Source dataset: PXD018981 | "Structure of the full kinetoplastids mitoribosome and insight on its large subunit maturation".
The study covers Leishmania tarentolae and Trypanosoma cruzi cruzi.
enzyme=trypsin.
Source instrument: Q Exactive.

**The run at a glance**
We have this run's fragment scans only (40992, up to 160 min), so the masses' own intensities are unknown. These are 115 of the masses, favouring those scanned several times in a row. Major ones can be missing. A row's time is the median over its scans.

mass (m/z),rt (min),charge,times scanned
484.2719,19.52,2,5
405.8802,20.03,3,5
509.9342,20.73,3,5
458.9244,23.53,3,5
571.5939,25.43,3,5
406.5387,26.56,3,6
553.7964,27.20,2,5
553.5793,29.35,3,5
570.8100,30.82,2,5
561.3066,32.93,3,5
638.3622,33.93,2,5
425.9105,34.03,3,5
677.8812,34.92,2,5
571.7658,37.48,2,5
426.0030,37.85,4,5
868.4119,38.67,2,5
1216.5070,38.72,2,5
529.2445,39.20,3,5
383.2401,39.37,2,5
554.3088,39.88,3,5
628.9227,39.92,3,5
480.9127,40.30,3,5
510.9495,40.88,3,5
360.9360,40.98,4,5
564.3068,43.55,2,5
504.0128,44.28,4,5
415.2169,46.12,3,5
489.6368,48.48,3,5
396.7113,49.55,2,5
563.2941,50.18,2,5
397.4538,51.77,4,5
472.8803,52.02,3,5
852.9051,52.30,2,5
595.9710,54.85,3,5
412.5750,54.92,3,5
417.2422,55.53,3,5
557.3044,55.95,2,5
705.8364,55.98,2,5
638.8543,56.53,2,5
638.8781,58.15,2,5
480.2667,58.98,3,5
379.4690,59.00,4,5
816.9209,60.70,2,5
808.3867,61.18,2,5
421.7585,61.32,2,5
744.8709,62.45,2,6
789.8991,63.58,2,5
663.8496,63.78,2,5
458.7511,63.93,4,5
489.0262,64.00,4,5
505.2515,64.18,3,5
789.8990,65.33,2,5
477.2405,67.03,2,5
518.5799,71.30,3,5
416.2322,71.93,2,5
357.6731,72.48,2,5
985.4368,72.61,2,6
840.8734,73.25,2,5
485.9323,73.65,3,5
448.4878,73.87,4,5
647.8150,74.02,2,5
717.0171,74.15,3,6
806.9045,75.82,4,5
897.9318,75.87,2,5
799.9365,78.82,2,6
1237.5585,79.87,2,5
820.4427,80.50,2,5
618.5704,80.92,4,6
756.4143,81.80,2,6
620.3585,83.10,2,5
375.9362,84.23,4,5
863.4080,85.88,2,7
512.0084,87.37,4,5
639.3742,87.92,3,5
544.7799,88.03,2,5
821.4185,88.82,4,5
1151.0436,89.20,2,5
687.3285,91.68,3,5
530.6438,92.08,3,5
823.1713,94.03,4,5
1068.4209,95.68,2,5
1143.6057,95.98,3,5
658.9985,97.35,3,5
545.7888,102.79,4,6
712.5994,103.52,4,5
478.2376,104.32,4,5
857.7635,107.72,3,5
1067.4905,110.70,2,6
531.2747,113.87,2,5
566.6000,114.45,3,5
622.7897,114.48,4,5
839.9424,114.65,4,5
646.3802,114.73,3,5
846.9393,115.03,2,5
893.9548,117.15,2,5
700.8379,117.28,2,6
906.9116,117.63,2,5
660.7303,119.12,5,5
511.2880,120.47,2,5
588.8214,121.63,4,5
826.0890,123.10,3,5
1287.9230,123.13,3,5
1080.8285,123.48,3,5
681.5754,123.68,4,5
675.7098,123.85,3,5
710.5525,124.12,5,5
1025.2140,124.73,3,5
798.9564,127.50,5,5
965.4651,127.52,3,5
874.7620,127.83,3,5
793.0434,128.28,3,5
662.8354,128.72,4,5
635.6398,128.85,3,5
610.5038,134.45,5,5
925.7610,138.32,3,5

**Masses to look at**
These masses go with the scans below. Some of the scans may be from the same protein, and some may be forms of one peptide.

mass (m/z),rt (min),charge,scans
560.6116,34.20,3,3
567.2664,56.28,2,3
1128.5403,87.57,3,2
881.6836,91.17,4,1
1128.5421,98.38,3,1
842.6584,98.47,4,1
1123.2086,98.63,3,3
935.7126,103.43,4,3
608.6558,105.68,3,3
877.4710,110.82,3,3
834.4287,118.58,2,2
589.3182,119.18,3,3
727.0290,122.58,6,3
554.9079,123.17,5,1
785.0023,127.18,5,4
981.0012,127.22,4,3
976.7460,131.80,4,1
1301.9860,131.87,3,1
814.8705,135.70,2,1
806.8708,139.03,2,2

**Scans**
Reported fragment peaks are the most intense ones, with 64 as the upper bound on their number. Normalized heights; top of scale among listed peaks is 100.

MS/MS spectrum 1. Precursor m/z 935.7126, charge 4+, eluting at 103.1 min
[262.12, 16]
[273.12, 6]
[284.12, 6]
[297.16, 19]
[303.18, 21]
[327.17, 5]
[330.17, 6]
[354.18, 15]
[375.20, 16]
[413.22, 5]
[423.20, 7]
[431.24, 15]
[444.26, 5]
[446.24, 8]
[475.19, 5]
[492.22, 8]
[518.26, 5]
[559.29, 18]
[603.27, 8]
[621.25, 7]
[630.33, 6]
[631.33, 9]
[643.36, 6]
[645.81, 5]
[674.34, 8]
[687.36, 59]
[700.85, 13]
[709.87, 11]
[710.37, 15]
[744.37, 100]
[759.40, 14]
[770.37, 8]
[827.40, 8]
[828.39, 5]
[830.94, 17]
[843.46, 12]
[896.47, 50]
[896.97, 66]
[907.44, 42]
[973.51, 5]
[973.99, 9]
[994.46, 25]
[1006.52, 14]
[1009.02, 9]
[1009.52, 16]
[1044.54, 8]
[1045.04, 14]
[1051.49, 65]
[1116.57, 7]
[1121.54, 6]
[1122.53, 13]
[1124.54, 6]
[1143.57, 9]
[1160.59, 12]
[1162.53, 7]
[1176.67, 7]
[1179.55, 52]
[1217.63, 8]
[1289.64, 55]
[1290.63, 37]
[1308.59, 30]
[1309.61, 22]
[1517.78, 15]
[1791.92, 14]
Peaks accounted for: y2 +QR (303.18) | y3 +Q (431.24) | y4 +Q (559.29) | y5 +A (630.33) | y6 +G (687.36) | y7 +G (744.37) | y8 +Y (907.44) | y9 +S (994.46) | y10 +G (1051.49) | y11 +A (1122.53) | y12 +G (1179.55) | y13 +E (1308.59) | b4 (444.26) | b6 +QA (643.36) | b16++ (830.94) | b17 +M (1791.92) | b17++ (896.47) | b19++ +PG (973.51) | b20++ +A (1009.02) | b21++ +A (1044.54) | b23++ +GS (1116.57) | y3-H2O (413.22) | y12-NH3 (1162.53) | GAGS internal (273.12) | PGAA internal (297.16) | SLE internal (330.17) | PGAAG internal (354.18) | b17++ 13C (896.97) | b20++ 13C (1009.52) | b21++ 13C (1045.04)
Putative peptide: FPKAQAYLTRPSASAAMPGAAGSSLEGAGSYGGAQQQR (prob. 99%)

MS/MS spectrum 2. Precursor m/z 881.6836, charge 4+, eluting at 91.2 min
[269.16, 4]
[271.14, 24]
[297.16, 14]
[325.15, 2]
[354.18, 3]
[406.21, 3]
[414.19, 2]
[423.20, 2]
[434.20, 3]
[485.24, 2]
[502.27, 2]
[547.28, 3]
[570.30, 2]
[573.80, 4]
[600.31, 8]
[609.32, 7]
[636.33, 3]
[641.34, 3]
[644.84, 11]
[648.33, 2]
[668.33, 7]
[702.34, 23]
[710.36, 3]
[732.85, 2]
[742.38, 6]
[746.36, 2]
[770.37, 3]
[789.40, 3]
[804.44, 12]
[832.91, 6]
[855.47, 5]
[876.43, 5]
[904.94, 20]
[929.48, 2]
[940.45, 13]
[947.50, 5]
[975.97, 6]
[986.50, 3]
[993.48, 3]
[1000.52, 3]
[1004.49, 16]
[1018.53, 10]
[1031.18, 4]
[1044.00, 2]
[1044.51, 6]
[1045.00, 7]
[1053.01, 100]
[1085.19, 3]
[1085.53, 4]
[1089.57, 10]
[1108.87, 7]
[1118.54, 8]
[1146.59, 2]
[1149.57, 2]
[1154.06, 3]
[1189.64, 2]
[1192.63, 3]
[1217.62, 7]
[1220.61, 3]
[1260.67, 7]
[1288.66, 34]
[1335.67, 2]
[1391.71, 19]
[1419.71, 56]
Peaks accounted for: y13 (1335.67) | y13++ (668.33) | y14++ +E (732.85) | y15++ +L (789.40) | y16++ +S (832.91) | y17++ +S (876.43) | y18++ +G (904.94) | y19++ +A (940.45) | y20++ +A (975.97) | y21++ +G (1004.49) | y22++ +P (1053.01) | y22+++ (702.34) | y23++ +M (1118.54) | y24++ +A (1154.06) | y33+++ (1085.19) | y34+++ +A (1108.87) | b3 +AQA (271.14) | b4 +Y (434.20) | b5 +L (547.28) | b6 +T (648.33) | b7 +R (804.44) | b11 (1146.59) | b11++ (573.80) | b12 +A (1217.62) | b12++ (609.32) | b13 +A (1288.66) | b13++ (644.84) | b14 +M (1419.71) | b14++ (710.36) | y4-NH3 (570.30) | y22-H2O++ (1044.00) | y22-NH3++ (1044.51) | b12-H2O++ (600.31) | b13-NH3++ (636.33) | a4 (406.21) | a12 (1189.64) | a13 (1260.67) | a14 (1391.71) | PGAA internal (297.16) | PGAAG internal (354.18) | PSASAA internal (485.24)
Putative peptide: AQAYLTRPSASAAMPGAAGSSLEGAGSYGGAQQQRR (prob. 99%)

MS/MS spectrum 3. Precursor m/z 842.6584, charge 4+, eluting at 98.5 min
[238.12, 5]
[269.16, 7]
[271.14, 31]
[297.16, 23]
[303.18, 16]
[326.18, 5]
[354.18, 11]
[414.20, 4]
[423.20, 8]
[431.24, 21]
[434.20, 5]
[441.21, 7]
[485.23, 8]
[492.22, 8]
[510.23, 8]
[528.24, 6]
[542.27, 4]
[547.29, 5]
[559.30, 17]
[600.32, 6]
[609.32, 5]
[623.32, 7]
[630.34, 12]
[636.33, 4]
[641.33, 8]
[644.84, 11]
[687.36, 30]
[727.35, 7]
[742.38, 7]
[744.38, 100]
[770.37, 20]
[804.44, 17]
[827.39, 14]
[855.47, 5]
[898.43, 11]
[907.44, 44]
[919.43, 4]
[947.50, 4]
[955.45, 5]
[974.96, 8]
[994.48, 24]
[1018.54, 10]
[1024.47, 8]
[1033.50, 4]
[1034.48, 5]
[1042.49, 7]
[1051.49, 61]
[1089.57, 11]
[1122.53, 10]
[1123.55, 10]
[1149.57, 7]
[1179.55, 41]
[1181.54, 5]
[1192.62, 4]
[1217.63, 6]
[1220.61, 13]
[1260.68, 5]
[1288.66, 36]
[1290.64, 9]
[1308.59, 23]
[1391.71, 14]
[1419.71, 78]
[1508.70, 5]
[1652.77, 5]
Against scan 2, this peptide measures about 156.10 Da lighter. The peaks in common include that scan's b4, b5, b7, b12, b12++, b13, b13++ and b14. Moved by the same mass, divided by the ion's charge: scan 2's y13 to 1179.55 (y12 here), y22++ to 974.96 (y21++ here).
Peaks accounted for: y2 +QR (303.18) | y3 +Q (431.24) | y4 +Q (559.30) | y5 +A (630.34) | y6 +G (687.36) | y7 +G (744.38) | y8 +Y (907.44) | y9 +S (994.48) | y10 +G (1051.49) | y11 +A (1122.53) | y12 +G (1179.55) | y13 +E (1308.59) | y15 +SL (1508.70) | y17 +GS (1652.77) | y21++ (974.96) | b3 +AQA (271.14) | b4 +Y (434.20) | b5 +L (547.29) | b7 +TR (804.44) | b12 (1217.63) | b12++ (609.32) | b13 +A (1288.66) | b13++ (644.84) | b14 +M (1419.71) | b24++ (1123.55) | y4-NH3 (542.27) | y7-NH3 (727.35) | y10-NH3 (1034.48) | y26-H2O++ (1181.54) | b12-H2O++ (600.32) | b13-NH3++ (636.33) | a14 (1391.71) | PGAA internal (297.16) | PGAAG internal (354.18) | PSASA internal (414.20) | PGAAGS internal (441.21) | PSASAA internal (485.23)
Putative peptide: AQAYLTRPSASAAMPGAAGSSLEGAGSYGGAQQQR (prob. 99%)

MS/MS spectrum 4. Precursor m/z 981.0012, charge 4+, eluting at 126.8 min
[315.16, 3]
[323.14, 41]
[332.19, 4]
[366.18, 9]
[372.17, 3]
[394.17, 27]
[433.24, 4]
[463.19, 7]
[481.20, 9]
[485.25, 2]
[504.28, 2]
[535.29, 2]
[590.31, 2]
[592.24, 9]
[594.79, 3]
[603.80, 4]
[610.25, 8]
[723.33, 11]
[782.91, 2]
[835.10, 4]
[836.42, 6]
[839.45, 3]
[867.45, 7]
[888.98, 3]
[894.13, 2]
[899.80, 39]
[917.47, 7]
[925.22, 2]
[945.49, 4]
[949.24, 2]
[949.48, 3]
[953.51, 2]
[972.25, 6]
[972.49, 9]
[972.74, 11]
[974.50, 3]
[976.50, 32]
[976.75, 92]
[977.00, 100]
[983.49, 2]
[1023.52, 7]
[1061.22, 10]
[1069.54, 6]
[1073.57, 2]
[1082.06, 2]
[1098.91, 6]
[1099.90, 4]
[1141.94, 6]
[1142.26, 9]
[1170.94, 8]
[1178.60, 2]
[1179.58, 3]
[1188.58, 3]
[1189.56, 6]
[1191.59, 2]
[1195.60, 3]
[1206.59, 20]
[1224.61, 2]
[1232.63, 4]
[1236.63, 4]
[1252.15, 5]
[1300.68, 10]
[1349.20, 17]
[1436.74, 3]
Peaks accounted for: y3 +QGK (332.19) | y4 +T (433.24) | y5 +A (504.28) | y10 (917.47) | y11 +R (1073.57) | y12 +Y (1236.63) | y14 +SL (1436.74) | y15++ +Q (782.91) | y16++ +L (839.45) | y17++ +V (888.98) | y18++ +E (953.51) | y20++ +EQ (1082.06) | y23++ +PKD (1252.15) | y23+++ (835.10) | y24++ +P (1300.68) | y24+++ (867.45) | y25++ +P (1349.20) | y25+++ (899.80) | y26+++ +H (945.49) | y27+++ +S (974.50) | y28+++ +F (1023.52) | y29+++ +L (1061.22) | y30+++ +L (1098.91) | y31+++ +E (1141.94) | y32+++ +S (1170.94) | y34+++ +NA (1232.63) | b11 (1224.61) | y3-NH3 (315.16) | b3-NH3 (323.14) | b4-NH3 (394.17) | b5-NH3 (481.20) | b6-NH3 (610.25) | b7-NH3 (723.33) | b8-NH3 (836.42) | b9-NH3 (983.49) | b10-H2O (1069.54) | b11-H2O (1206.59) | b11-H2O++ (603.80) | p-H2O++++ (976.50) | p-NH3++++ (976.75) | FSH internal (372.17) | LFSH internal (485.25) | PPPKD internal (535.29) | p-NH3++++ 13C (977.00)
Putative peptide: QPNASELLFSHPPPKDEQEVLQSLYRPGSATATQGK (prob. 99%)

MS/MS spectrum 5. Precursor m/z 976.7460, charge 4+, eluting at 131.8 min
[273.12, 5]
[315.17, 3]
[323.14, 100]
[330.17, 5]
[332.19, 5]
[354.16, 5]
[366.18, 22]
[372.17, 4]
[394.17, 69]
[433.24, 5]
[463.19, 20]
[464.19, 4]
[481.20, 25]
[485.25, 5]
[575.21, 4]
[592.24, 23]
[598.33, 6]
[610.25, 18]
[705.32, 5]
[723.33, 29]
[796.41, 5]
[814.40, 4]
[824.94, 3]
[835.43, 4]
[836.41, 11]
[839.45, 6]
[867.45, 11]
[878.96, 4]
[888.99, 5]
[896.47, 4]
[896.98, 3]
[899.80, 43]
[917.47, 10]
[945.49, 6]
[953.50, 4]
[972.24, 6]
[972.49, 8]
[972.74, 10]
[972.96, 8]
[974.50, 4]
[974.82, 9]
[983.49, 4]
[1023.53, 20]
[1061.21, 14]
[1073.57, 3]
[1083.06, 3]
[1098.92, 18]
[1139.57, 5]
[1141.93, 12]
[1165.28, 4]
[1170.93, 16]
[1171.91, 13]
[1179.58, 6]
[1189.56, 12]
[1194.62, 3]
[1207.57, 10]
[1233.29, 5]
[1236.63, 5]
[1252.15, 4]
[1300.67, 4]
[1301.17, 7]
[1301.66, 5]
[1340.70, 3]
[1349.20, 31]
Compared with scan 4, the neutral mass is about 17.02 Da lighter. Recurring here: that scan's y25+++, y26+++, y27+++, y28+++, y29+++, y30+++, y31+++ and y32+++. Shifted by that mass: that scan's b11 to 1207.57.
Peaks accounted for: y3 +QGK (332.19) | y4 +T (433.24) | y10 (917.47) | y11 +R (1073.57) | y12 +Y (1236.63) | y16++ (839.45) | y17++ +V (888.99) | y18++ +E (953.50) | y21++ +DEQ (1139.57) | y23++ +PK (1252.15) | y24++ +P (1300.67) | y24+++ (867.45) | y25++ +P (1349.20) | y25+++ (899.80) | y26+++ +H (945.49) | y27+++ +S (974.50) | y28+++ +F (1023.53) | y29+++ +L (1061.21) | y30+++ +L (1098.92) | y31+++ +E (1141.93) | y32+++ +S (1170.93) | y33+++ +A (1194.62) | b3 +(pyro)-QPN (323.14) | b4 +A (394.17) | b5 +S (481.20) | b6 +E (610.25) | b7 +L (723.33) | b8 +L (836.41) | b9 +F (983.49) | b11 +SH (1207.57) | y3-NH3 (315.17) | b5-H2O (463.19) | b6-H2O (592.24) | b7-H2O (705.32) | b11-H2O (1189.56) | a4 (366.18) | a11 (1179.58) | p-H2O++++ (972.24) | p-NH3++++ (972.49) | NAS internal (273.12) | SEL internal (330.17) | FSH-H2O internal (354.16) | FSH internal (372.17) | LFSH internal (485.25) | p-NH3++++ 13C (972.74) | y24++ 13C (1301.17)
Putative peptide: (pyro)-QPNASELLFSHPPPKDEQEVLQSLYRPGSATATQGK (prob. 99%)

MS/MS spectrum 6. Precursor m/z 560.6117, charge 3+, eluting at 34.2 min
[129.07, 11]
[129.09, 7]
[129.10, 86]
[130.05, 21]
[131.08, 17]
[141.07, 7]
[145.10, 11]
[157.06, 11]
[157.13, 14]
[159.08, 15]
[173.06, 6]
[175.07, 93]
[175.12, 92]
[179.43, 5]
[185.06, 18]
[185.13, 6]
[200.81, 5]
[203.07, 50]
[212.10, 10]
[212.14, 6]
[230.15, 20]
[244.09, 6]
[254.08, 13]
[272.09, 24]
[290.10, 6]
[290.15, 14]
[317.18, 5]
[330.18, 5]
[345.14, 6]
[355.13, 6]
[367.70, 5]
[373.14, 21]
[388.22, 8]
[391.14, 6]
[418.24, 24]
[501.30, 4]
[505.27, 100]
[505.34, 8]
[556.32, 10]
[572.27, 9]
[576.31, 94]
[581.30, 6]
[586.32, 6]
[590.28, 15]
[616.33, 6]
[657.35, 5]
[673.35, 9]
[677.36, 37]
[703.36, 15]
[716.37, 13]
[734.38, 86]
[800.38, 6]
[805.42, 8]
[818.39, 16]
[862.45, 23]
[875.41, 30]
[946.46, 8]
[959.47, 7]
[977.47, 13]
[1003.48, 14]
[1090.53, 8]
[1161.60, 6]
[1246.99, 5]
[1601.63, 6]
Peaks accounted for: y1 +R (175.12) | y2 +D (290.15) | y3 +K (418.24) | y4 +S (505.27) | y5 +A (576.31) | y6 +T (677.36) | y7 +G (734.38) | y7++ (367.70) | y8 +A (805.42) | y9 +G (862.45) | y10 +D (977.47) | y12 +AL (1161.60) | y12++ (581.30) | b2 +DS (203.07) | b3 +S (290.10) | b4 +T (391.14) | b6 +KA (590.28) | b7 +L (703.36) | b8 +D (818.39) | b9 +G (875.41) | b10 +A (946.46) | b11 +G (1003.48) | y7-H2O (716.37) | y10-H2O (959.47) | b2-H2O (185.06) | b3-H2O (272.09) | b4-H2O (373.14) | b6-H2O (572.27) | b8-H2O (800.38) | a2 (175.07) | GA internal (129.07) | GT-CO internal (131.08) | GT-H2O internal (141.07) | AL-CO internal (157.13) | GT internal (159.08) | DG internal (173.06) | AL internal (185.13) | TK-H2O internal (212.14) | TK internal (230.15) | DGA internal (244.09) | STK internal (317.18) | STKA internal (388.22)
Putative peptide: DSSTKALDGAGTASKDR (prob. 99%)

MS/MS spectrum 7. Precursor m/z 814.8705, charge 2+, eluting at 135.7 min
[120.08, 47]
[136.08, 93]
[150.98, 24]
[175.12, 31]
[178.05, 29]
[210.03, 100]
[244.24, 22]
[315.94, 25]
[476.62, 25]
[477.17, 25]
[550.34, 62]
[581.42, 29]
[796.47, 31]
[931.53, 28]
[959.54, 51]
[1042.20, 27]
Peaks accounted for: y1 +R (175.12) | y4 +YLV (550.34) | y6 +FV (796.47) | y7 +Y (959.54) | immonium F (120.08) | immonium Y (136.08)
Putative peptide: EDDYM(ox)YFVYLVR (prob. 90%)

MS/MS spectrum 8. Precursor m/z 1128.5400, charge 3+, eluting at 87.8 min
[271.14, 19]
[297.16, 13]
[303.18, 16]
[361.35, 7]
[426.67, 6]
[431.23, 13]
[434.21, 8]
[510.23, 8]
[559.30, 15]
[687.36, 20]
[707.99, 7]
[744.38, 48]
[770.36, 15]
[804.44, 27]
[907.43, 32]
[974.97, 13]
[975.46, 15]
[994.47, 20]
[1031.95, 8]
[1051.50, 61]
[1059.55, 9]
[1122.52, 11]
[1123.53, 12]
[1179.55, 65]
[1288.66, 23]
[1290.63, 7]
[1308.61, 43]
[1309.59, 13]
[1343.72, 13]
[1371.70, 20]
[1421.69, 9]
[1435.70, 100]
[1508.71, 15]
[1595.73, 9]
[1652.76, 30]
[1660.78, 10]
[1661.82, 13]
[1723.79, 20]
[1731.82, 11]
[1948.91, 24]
Compared with scan 3, the neutral mass is about 15.99 Da heavier. The peaks in common include that scan's y9, y10, y11, y12, y13, y15, y17 and y21++. Moved by the same mass: that scan's b14 to 1435.70.
Peaks accounted for: y2 +QR (303.18) | y3 +Q (431.23) | y4 +Q (559.30) | y6 +GA (687.36) | y7 +G (744.38) | y8 +Y (907.43) | y9 +S (994.47) | y10 +G (1051.50) | y11 +A (1122.52) | y12 +G (1179.55) | y13 +E (1308.61) | y14 +L (1421.69) | y15 +S (1508.71) | y16 +S (1595.73) | y17 +G (1652.76) | y18 +A (1723.79) | y21 +PGA (1948.91) | y21++ (974.97) | b3 +AQA (271.14) | b4 +Y (434.21) | b7 +LTR (804.44) | b10 +PSA (1059.55) | b13 +SAA (1288.66) | b14 +M(ox) (1435.70) | b18 (1731.82) | b14-CH4SO (1371.70) | PGAA internal (297.16) | y11 13C (1123.53)
Putative peptide: AQAYLTRPSASAAM(ox)PGAAGSSLEGAGSYGGAQQQR (prob. 99%)

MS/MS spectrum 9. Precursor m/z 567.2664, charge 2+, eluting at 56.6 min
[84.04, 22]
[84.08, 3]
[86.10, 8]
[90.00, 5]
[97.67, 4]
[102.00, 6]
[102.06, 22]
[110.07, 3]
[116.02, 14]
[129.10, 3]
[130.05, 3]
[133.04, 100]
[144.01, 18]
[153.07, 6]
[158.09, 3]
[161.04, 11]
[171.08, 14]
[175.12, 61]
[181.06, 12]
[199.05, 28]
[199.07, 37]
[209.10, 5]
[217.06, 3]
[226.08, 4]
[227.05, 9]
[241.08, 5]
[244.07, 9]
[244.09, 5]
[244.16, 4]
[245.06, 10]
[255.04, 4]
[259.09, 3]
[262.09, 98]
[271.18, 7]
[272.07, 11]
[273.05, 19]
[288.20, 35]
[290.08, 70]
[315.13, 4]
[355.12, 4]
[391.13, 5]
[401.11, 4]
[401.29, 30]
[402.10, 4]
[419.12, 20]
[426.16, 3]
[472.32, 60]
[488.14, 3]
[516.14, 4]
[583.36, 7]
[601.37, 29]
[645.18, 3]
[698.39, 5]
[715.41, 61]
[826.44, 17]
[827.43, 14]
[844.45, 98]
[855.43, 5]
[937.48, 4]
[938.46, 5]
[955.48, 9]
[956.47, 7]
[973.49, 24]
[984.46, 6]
Peaks accounted for: y1 +R (175.12) | y2 +L (288.20) | y3 +L (401.29) | y4 +A (472.32) | y5 +E (601.37) | y6 +N (715.41) | y7 +E (844.45) | y8 +E (973.49) | b2 +C(cam)E (290.08) | b3 +E (419.12) | y1-NH3 (158.09) | y2-NH3 (271.18) | y5-H2O (583.36) | y6-NH3 (698.39) | y7-H2O (826.44) | y7-NH3 (827.43) | y8-H2O (955.48) | y8-NH3 (956.47) | b2-H2O (272.07) | b3-H2O (401.11) | b4-NH3 (516.14) | b5-NH3 (645.18) | a1 (133.04) | a2 (262.09) | a3 (391.13) | EN-H2O internal (226.08) | EE-H2O internal (241.08) | EN internal (244.09) | EE internal (259.09) | NEA internal (315.13) | immonium E-H2O (84.04) | immonium L/I (86.10) | immonium E (102.06)
Putative peptide: C(cam)EENEALLR (prob. 99%)

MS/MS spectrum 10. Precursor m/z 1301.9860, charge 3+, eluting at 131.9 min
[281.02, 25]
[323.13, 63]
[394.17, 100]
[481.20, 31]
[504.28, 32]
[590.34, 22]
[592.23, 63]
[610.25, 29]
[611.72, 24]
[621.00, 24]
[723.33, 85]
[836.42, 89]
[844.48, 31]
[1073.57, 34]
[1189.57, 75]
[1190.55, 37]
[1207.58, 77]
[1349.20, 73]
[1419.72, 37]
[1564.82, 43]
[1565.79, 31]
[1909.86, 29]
The same neutral mass as scan 5, at another charge and at about the same time. The peaks in common include that scan's b4, b5, b6, b7, b8, b11, y11 and y25++.
Peaks accounted for: y5 (504.28) | y11 (1073.57) | y15 (1564.82) | y25++ (1349.20) | b3 +(pyro)-QPN (323.13) | b4 +A (394.17) | b5 +S (481.20) | b6 +E (610.25) | b7 +L (723.33) | b8 +L (836.42) | b11 +FSH (1207.58) | y14-NH3 (1419.72) | b6-H2O (592.23) | b11-H2O (1189.57) | b11-NH3 (1190.55)
Putative peptide: (pyro)-QPNASELLFSHPPPKDEQEVLQSLYRPGSATATQGK (prob. 90%)

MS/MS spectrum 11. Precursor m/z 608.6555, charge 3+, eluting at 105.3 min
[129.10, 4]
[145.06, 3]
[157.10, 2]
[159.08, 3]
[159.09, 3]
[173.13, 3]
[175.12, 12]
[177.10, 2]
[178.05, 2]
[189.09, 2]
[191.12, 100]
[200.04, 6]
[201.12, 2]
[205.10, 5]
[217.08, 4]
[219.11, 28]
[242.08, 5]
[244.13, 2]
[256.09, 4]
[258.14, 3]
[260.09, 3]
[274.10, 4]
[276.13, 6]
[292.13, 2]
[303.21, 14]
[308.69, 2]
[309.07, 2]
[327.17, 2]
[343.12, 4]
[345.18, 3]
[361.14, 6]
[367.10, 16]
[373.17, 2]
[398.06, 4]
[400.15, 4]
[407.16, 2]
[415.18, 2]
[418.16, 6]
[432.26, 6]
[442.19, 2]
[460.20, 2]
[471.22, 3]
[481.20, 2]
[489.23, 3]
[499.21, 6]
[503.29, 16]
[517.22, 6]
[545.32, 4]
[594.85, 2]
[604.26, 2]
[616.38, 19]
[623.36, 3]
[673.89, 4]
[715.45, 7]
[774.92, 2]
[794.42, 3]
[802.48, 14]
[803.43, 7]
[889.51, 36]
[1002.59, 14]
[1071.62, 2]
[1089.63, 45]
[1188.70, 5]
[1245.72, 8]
Peaks accounted for: y1 +R (175.12) | y2 +K (303.21) | y3 +E (432.26) | y4 +A (503.29) | y5 +I (616.38) | y5++ (308.69) | y6 +V (715.45) | y7 +S (802.48) | y8 +S (889.51) | y9 +L (1002.59) | y10 +S (1089.63) | y10++ (545.32) | y11 +V (1188.70) | y11++ (594.85) | y12 +G (1245.72) | y12++ (623.36) | y13++ +T (673.89) | y15++ +SD (774.92) | y16++ +G (803.43) | b2 +AF (219.11) | b3 +G (276.13) | y10-H2O (1071.62) | y16-H2O++ (794.42) | a2 (191.12) | GV-CO internal (129.10) | GS internal (145.06) | GV internal (157.10) | TG internal (159.08) | SL-CO internal (173.13) | FG-CO internal (177.10) | DT-CO internal (189.09) | SL internal (201.12) | FG internal (205.10) | DT internal (217.08) | GSD-H2O internal (242.08) | GVS internal (244.13) | DTG-H2O internal (256.09) | EK internal (258.14) | GSD internal (260.09) | DTG internal (274.10) | FGS internal (292.13) | TGVS internal (345.18) | GSDT internal (361.14) | DTGV internal (373.17) | FGSD internal (407.16)
Putative peptide: AFGSDTGVSLSSVIAEKR (prob. 99%)

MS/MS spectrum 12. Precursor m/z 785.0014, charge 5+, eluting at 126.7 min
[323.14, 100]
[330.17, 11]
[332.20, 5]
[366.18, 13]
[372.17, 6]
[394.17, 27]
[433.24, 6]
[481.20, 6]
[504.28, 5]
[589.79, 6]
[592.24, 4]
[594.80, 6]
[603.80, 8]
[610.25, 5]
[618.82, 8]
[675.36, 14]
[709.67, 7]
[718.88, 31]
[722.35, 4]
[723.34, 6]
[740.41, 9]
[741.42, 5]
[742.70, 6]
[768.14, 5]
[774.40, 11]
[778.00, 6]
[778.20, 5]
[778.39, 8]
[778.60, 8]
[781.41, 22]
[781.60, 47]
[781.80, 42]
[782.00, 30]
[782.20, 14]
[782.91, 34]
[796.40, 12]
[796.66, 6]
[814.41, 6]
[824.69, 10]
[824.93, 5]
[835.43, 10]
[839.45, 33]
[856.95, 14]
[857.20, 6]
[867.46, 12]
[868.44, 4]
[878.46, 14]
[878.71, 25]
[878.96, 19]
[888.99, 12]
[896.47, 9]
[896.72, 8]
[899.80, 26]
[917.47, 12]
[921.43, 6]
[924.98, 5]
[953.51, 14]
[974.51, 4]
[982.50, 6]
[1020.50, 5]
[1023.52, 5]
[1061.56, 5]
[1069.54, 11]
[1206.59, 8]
The same neutral mass as scan 4, at another charge and at about the same time. Recurring here: that scan's y10, y15++, y16++, y17++, y18++, y24+++, y25+++ and y28+++.
Peaks accounted for: y3 +QGK (332.20) | y4 +T (433.24) | y5 +A (504.28) | y10 (917.47) | y12++ +YR (618.82) | y13++ +L (675.36) | y14++ +S (718.88) | y15++ +Q (782.91) | y16++ +L (839.45) | y17++ +V (888.99) | y18++ +E (953.51) | y24+++ (867.46) | y25+++ +P (899.80) | y28+++ +FSH (1023.52) | y15-NH3++ (774.40) | b3-NH3 (323.14) | b4-NH3 (394.17) | b5-NH3 (481.20) | b6-NH3 (610.25) | b7-H2O (722.35) | b8-H2O (835.43) | b9-H2O (982.50) | b10-H2O (1069.54) | b11-H2O (1206.59) | b11-H2O++ (603.80) | p-H2O^5 (781.41) | p-NH3^5 (781.60) | SEL internal (330.17) | FSH internal (372.17) | p-NH3^5 13C (781.80) | p-NH3^5 13C2 (782.00) | p-NH3^5 13C3 (782.20)
Putative peptide: QPNASELLFSHPPPKDEQEVLQSLYRPGSATATQGK (prob. 90%)

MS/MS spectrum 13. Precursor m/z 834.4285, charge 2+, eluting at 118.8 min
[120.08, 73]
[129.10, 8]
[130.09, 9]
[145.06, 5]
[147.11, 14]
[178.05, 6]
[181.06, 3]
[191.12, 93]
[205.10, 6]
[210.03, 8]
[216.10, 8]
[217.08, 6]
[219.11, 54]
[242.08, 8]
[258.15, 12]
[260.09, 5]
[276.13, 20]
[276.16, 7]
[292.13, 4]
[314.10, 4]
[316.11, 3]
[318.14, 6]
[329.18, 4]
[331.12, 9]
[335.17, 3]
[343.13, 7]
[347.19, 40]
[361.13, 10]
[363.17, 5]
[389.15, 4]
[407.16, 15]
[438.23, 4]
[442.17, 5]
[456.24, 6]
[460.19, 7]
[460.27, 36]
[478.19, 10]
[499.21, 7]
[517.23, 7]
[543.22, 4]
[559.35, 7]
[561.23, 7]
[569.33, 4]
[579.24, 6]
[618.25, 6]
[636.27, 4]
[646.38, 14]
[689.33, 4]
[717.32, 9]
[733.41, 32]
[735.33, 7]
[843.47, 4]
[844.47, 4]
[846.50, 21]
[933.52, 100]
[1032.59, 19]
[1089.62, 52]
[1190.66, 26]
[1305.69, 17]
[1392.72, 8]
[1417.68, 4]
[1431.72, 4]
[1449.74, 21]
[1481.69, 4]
Compared with scan 11, this peptide measures about 156.10 Da lighter. Recurring here: that scan's b2 and b3. Moved by the same mass: that scan's y2 to 147.11 (y1 here), y3 to 276.16 (y2 here), y4 to 347.19 (y3 here), y5 to 460.27 (y4 here), y6 to 559.35 (y5 here).
Peaks accounted for: y1 +K (147.11) | y2 +E (276.16) | y3 +A (347.19) | y4 +I (460.27) | y5 +V (559.35) | y6 +S (646.38) | y7 +S (733.41) | y8 +L (846.50) | y9 +S (933.52) | y10 +V (1032.59) | y11 +G (1089.62) | y12 +T (1190.66) | y13 +D (1305.69) | y15 +GS (1449.74) | b2 +AF (219.11) | b3 +G (276.13) | b4 +S (363.17) | b5 +D (478.19) | b6 +T (579.24) | b7 +G (636.27) | b8 +V (735.33) | y1-H2O (129.10) | y1-NH3 (130.09) | y2-H2O (258.15) | y3-H2O (329.18) | y15-H2O (1431.72) | b5-H2O (460.19) | b6-H2O (561.23) | b7-H2O (618.25) | b8-H2O (717.32) | a2 (191.12) | a4 (335.17) | GS internal (145.06) | FG internal (205.10) | DT internal (217.08) | GSD-H2O internal (242.08) | GSD internal (260.09) | FGS internal (292.13) | GSDT internal (361.13) | FGSD internal (407.16) | immonium F (120.08)
Putative peptide: AFGSDTGVSLSSVIAEK (prob. 99%)

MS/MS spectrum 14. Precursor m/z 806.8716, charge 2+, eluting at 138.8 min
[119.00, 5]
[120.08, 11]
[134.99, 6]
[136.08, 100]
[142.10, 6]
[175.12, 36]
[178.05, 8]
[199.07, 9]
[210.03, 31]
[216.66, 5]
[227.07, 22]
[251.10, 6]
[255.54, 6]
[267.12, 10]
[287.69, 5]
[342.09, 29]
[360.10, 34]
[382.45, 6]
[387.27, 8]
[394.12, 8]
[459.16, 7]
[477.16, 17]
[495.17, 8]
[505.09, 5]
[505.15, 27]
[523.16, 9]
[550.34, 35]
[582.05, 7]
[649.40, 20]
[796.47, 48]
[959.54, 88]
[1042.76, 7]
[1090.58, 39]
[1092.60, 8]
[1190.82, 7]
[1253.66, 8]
Compared with scan 7, this peptide measures about 16.00 Da lighter. Shared peaks include that scan's y1, y4, y6 and y7.
Peaks accounted for: y1 +R (175.12) | y3 +LV (387.27) | y4 +Y (550.34) | y5 +V (649.40) | y6 +F (796.47) | y7 +Y (959.54) | y8 +M (1090.58) | y9 +Y (1253.66) | b3 +EDD (360.10) | b4 +Y (523.16) | b2-H2O (227.07) | b3-H2O (342.09) | b4-H2O (505.15) | a4 (495.17) | DDY internal (394.12) | immonium F (120.08) | immonium Y (136.08)
Putative peptide: EDDYMYFVYLVR (prob. 99%)

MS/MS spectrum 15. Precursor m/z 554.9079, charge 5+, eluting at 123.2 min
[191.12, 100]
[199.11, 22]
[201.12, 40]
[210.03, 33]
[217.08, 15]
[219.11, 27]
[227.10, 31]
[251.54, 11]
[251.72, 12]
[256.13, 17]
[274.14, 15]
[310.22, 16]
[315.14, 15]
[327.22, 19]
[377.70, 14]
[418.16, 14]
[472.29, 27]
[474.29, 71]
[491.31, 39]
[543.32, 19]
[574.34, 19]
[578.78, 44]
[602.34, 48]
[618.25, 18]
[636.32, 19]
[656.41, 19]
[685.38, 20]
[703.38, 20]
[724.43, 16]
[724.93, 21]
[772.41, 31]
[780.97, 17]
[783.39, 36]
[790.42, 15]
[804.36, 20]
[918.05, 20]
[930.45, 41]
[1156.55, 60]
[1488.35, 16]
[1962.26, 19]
Peaks accounted for: y4 (472.29) | y5 +A (543.32) | y6 +L (656.41) | y13++ (724.43) | y14++ +I (780.97) | b2 +AF (219.11) | b7-H2O (618.25) | b9-H2O (804.36) | a2 (191.12) | SSV-H2O internal (256.13) | SSV internal (274.14)
Putative peptide: AFGSDTGVSLSSVIAEKRGHLLAPLSR isolated at M+2 (prob. 60%)

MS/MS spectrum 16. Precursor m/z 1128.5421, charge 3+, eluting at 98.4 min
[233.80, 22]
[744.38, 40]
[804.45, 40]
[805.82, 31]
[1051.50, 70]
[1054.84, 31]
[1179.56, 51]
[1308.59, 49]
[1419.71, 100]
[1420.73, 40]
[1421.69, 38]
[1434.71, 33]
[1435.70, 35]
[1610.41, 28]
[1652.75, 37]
Same precursor as scan 8, but 11 min later. The peaks in common include scan 8's b7, b14, y7, y10, y12, y13, y14 and y17.
Peaks accounted for: y7 (744.38) | y10 +GSY (1051.50) | y12 +GA (1179.56) | y13 +E (1308.59) | y14 +L (1421.69) | y17 +GSS (1652.75) | b7 (804.45) | b14 (1435.70)
Putative peptide: AQAYLTRPSASAAM(ox)PGAAGSSLEGAGSYGGAQQQR (prob. 60%)

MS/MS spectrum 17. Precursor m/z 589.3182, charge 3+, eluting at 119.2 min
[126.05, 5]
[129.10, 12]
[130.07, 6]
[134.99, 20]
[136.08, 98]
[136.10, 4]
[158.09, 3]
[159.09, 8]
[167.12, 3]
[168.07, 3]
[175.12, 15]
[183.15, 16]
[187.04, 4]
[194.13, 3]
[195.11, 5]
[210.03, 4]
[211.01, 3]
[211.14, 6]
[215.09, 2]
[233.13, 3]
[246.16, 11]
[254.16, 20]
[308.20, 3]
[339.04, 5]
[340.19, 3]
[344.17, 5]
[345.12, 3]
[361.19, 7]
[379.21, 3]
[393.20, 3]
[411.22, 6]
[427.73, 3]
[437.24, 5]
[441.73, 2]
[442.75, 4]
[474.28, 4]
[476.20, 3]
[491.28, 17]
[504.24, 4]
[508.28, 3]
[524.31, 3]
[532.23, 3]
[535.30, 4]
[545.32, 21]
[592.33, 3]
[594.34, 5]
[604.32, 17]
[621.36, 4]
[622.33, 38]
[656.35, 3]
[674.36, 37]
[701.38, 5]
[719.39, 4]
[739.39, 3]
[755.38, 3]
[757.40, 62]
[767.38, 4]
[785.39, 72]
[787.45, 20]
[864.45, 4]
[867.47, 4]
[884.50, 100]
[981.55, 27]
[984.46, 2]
Peaks accounted for: y1 +R (175.12) | y2 +W (361.19) | y3 +L (474.28) | y4 +A (545.32) | y5 +E (674.36) | y6 +I (787.45) | y7 +P (884.50) | y7++ (442.75) | y8 +P (981.55) | y8++ (491.28) | b2 +PR (254.16) | b5 +PPS (535.30) | b6 +S (622.33) | b7 +Y (785.39) | b7++ (393.20) | b8++ +P (441.73) | y1-NH3 (158.09) | y2-NH3 (344.17) | y5-H2O (656.35) | y7-NH3 (867.47) | b6-H2O (604.32) | b7-H2O (767.38) | a6 (594.34) | a7 (757.40) | PP-CO internal (167.12) | PI-CO internal (183.15) | PP internal (195.11) | PI internal (211.14) | PPI internal (308.20) | PIE internal (340.19) | PIEA internal (411.22) | PPIE internal (437.24) | PPIEA internal (508.28) | PPIEAL internal (621.36) | immonium Y (136.08) | immonium W (159.09)
Putative peptide: PRPPSSYPPIEALWR (prob. 99%)

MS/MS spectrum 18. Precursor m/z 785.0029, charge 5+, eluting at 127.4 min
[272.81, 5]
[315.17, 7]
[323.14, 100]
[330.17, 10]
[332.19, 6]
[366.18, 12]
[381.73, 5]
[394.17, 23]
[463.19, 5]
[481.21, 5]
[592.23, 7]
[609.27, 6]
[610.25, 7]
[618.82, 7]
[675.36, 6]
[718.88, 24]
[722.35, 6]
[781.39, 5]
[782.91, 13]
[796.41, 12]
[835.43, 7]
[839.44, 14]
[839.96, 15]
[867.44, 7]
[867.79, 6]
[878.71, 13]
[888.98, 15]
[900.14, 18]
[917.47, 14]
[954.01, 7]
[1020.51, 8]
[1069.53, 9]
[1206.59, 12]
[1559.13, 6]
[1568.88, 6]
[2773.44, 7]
Same neutral mass as scan 4, at another charge. Recurring here: that scan's y3, y10, y15++, y16++, y17++ and y24+++.
Peaks accounted for: y3 +QGK (332.19) | y10 (917.47) | y12++ +YR (618.82) | y13++ +L (675.36) | y14++ +S (718.88) | y15++ +Q (782.91) | y16++ +L (839.44) | y17++ +V (888.98) | y24+++ (867.44) | y3-NH3 (315.17) | y7-NH3++ (330.17) | b3-NH3 (323.14) | b4-NH3 (394.17) | b5-NH3 (481.21) | b6-H2O (609.27) | b6-NH3 (610.25) | b7-H2O (722.35) | b8-H2O (835.43) | b10-H2O (1069.53) | b11-H2O (1206.59) | p-H2O^5 (781.39)
Putative peptide: QPNASELLFSHPPPKDEQEVLQSLYRPGSATATQGK (prob. 90%)

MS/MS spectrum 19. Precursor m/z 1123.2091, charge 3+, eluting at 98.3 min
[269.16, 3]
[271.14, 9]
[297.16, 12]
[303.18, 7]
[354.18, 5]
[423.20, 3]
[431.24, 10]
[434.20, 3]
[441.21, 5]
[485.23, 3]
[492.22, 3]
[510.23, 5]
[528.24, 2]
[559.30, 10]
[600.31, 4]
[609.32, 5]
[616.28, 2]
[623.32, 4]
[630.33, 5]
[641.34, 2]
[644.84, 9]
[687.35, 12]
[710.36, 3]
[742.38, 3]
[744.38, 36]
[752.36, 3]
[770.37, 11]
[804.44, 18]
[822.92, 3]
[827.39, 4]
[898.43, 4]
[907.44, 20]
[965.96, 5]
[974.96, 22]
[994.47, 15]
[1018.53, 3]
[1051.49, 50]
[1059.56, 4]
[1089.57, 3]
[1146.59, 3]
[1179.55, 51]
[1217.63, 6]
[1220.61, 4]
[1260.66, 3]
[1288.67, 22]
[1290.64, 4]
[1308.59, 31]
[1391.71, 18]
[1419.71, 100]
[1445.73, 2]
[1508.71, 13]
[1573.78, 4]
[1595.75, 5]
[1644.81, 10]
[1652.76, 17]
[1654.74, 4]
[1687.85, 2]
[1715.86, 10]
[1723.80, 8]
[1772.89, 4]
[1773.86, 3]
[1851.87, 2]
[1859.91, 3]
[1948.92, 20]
The same neutral mass as scan 3, at another charge and at about the same time. Shared peaks include that scan's y8, y9, y10, y12, y13, y15, y17 and y21++.
Peaks accounted for: y2 +QR (303.18) | y3 +Q (431.24) | y4 +Q (559.30) | y5 +A (630.33) | y6 +G (687.35) | y7 +G (744.38) | y8 +Y (907.44) | y9 +S (994.47) | y10 +G (1051.49) | y12 +GA (1179.55) | y13 +E (1308.59) | y15 +SL (1508.71) | y16 +S (1595.75) | y17 +G (1652.76) | y18 +A (1723.80) | y20 +GA (1851.87) | y21 +P (1948.92) | y21++ (974.96) | b3 +AQA (271.14) | b4 +Y (434.20) | b7 +LTR (804.44) | b10 +PSA (1059.56) | b11 +S (1146.59) | b12 +A (1217.63) | b12++ (609.32) | b13 +A (1288.67) | b13++ (644.84) | b14 +M (1419.71) | b14++ (710.36) | b16 +PG (1573.78) | b17 +A (1644.81) | b17++ (822.92) | b18 +A (1715.86) | b19 +G (1772.89) | b20 +S (1859.91) | y21-H2O++ (965.96) | b12-H2O++ (600.31) | a13 (1260.66) | a14 (1391.71) | a18 (1687.85) | PGAA internal (297.16) | PGAAG internal (354.18) | PGAAGS internal (441.21) | PSASAA internal (485.23)
Putative peptide: AQAYLTRPSASAAMPGAAGSSLEGAGSYGGAQQQR (prob. 99%)

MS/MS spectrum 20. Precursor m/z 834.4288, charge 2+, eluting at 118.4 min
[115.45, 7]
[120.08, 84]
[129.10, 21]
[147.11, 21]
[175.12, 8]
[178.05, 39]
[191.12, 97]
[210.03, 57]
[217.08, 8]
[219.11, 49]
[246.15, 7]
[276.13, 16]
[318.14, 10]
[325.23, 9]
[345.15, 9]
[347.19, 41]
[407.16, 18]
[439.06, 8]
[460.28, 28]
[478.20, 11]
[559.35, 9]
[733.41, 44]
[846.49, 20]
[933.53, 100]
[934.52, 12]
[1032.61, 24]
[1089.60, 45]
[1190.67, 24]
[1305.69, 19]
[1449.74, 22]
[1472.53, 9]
Same precursor as scan 13 and at about the same time. The peaks in common include that scan's y7, y8, y9, y10, y11, y12, y13 and y15.
Peaks accounted for: y1 +K (147.11) | y3 +AE (347.19) | y4 +I (460.28) | y5 +V (559.35) | y7 +SS (733.41) | y8 +L (846.49) | y9 +S (933.53) | y10 +V (1032.61) | y11 +G (1089.60) | y12 +T (1190.67) | y13 +D (1305.69) | y15 +GS (1449.74) | b2 +AF (219.11) | b3 +G (276.13) | b5 +SD (478.20) | y1-H2O (129.10) | b4-H2O (345.15) | a2 (191.12) | DT internal (217.08) | FGSD internal (407.16) | immonium F (120.08)
Putative peptide: AFGSDTGVSLSSVIAEK (prob. 99%)

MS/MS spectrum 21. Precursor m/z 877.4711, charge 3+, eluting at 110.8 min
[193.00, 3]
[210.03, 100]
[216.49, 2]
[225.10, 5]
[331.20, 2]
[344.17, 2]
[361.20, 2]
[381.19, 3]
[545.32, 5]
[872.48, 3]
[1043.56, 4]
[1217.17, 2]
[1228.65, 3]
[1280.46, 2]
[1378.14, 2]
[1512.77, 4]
Peaks accounted for: y2 +WR (361.20) | y4 +AL (545.32) | y13 (1512.77) | b2 +HS (225.10) | b4 +GV (381.19) | b20++ (1043.56) | b23++ +ALW (1228.65) | y2-NH3 (344.17)
Putative peptide: HSGVATVGRPRPPSSYPPIEALWR (prob. 90%)

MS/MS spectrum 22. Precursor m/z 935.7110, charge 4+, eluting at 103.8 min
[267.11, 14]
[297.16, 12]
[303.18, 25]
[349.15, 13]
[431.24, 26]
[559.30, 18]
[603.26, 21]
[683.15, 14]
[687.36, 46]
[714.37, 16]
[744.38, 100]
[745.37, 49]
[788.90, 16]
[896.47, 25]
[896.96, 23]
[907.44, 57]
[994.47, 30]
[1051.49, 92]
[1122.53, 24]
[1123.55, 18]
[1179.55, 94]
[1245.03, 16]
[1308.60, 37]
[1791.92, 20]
Same precursor as scan 1. Shared peaks include that scan's y6, y7, y8, y9, y10, y11, y12 and y13.
Peaks accounted for: y2 +QR (303.18) | y3 +Q (431.24) | y4 +Q (559.30) | y6 +GA (687.36) | y7 +G (744.38) | y8 +Y (907.44) | y9 +S (994.47) | y10 +G (1051.49) | y11 +A (1122.53) | y12 +G (1179.55) | y13 +E (1308.60) | b17 (1791.92) | b17++ (896.47) | YGGA internal (349.15)
Putative peptide: FPKAQAYLTRPSASAAMPGAAGSSLEGAGSYGGAQQQR (prob. 90%)

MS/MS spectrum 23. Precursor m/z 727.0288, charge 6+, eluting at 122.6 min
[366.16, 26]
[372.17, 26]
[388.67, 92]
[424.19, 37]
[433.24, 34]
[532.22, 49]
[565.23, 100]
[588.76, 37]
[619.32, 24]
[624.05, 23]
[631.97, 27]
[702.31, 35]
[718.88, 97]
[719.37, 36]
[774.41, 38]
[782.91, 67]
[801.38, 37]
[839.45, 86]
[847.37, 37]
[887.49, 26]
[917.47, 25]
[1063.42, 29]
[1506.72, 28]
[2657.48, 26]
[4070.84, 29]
Peaks accounted for: y4 (433.24) | y10 (917.47) | y14++ (718.88) | y15++ +Q (782.91) | y16++ +L (839.45) | b4 (565.23) | b6++ +PN (388.67) | b7 +A (847.37) | b7++ (424.19) | b9 +SE (1063.42) | b9++ (532.22) | b10++ +L (588.76) | y15-NH3++ (774.41) | FSH internal (372.17)
Putative peptide: C(cam)HRQ(-nh3)PNASELLFSHPPPKDEQEVLQSLYRPGSATATQGK (prob. 25%); alternatively C(cam)HRQPN(-nh3)ASELLFSHPPPKDEQEVLQSLYRPGSATATQGK (prob. 15%)
Positional isomers that this scan does not fully resolve.

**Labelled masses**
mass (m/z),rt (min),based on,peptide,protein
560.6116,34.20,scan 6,DSSTKALDGAGTASKDR,Mitochondrial RNA binding complex 1 subunit (A0A640KWS6)
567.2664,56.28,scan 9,C(cam)EENEALLR,Mitochondrial RNA binding complex 1 subunit (A0A640KWS6)
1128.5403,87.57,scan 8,AQAYLTRPSASAAM(ox)PGAAGSSLEGAGSYGGAQQQR,Mitochondrial RNA binding complex 1 subunit (A0A640KWS6)
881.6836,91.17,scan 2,AQAYLTRPSASAAMPGAAGSSLEGAGSYGGAQQQRR,Mitochondrial RNA binding complex 1 subunit (A0A640KWS6)
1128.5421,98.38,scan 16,AQAYLTRPSASAAM(ox)PGAAGSSLEGAGSYGGAQQQR (uncertain),"Mitochondrial RNA binding complex 1 subunit (A0A640KWS6), if the peptide is right"
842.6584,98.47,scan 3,AQAYLTRPSASAAMPGAAGSSLEGAGSYGGAQQQR,Mitochondrial RNA binding complex 1 subunit (A0A640KWS6)
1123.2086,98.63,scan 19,AQAYLTRPSASAAMPGAAGSSLEGAGSYGGAQQQR,Mitochondrial RNA binding complex 1 subunit (A0A640KWS6)
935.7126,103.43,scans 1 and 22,FPKAQAYLTRPSASAAMPGAAGSSLEGAGSYGGAQQQR,Mitochondrial RNA binding complex 1 subunit (A0A640KWS6)
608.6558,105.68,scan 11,AFGSDTGVSLSSVIAEKR,Mitochondrial RNA binding complex 1 subunit (A0A640KWS6)
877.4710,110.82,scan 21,HSGVATVGRPRPPSSYPPIEALWR,Mitochondrial RNA binding complex 1 subunit (A0A640KWS6)
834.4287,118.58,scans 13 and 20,AFGSDTGVSLSSVIAEK,Mitochondrial RNA binding complex 1 subunit (A0A640KWS6)
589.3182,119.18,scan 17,PRPPSSYPPIEALWR,Mitochondrial RNA binding complex 1 subunit (A0A640KWS6)
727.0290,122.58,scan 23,C(cam)HRQ(-nh3)PNASELLFSHPPPKDEQEVLQSLYRPGSATATQGK (only a guess),"Mitochondrial RNA binding complex 1 subunit (A0A640KWS6), if the peptide is right"
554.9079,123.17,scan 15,AFGSDTGVSLSSVIAEKRGHLLAPLSR isolated at M+2 (uncertain),"Mitochondrial RNA binding complex 1 subunit (A0A640KWS6), if the peptide is right"
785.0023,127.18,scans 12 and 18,QPNASELLFSHPPPKDEQEVLQSLYRPGSATATQGK,Mitochondrial RNA binding complex 1 subunit (A0A640KWS6)
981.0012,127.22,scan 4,QPNASELLFSHPPPKDEQEVLQSLYRPGSATATQGK,Mitochondrial RNA binding complex 1 subunit (A0A640KWS6)
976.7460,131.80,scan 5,(pyro)-QPNASELLFSHPPPKDEQEVLQSLYRPGSATATQGK,Mitochondrial RNA binding complex 1 subunit (A0A640KWS6)
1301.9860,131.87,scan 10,(pyro)-QPNASELLFSHPPPKDEQEVLQSLYRPGSATATQGK,Mitochondrial RNA binding complex 1 subunit (A0A640KWS6)
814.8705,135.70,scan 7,EDDYM(ox)YFVYLVR,Mitochondrial RNA binding complex 1 subunit (A0A640KWS6)
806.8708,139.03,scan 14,EDDYMYFVYLVR,Mitochondrial RNA binding complex 1 subunit (A0A640KWS6)

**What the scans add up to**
- Scans 1, 2, 3, 4, 5, 6, 7, 8, 9, 10, 11, 12, 13, 14, 17, 18, 19, 20, 21 and 22: 11 peptides of Mitochondrial RNA binding complex 1 subunit (LtaPh_3327400, A0A640KWS6). These scans cover residues 385-396, 415-500, 519-557 and 563-580 of its 845 residues. Scans 15, 16 and 23 may belong here too.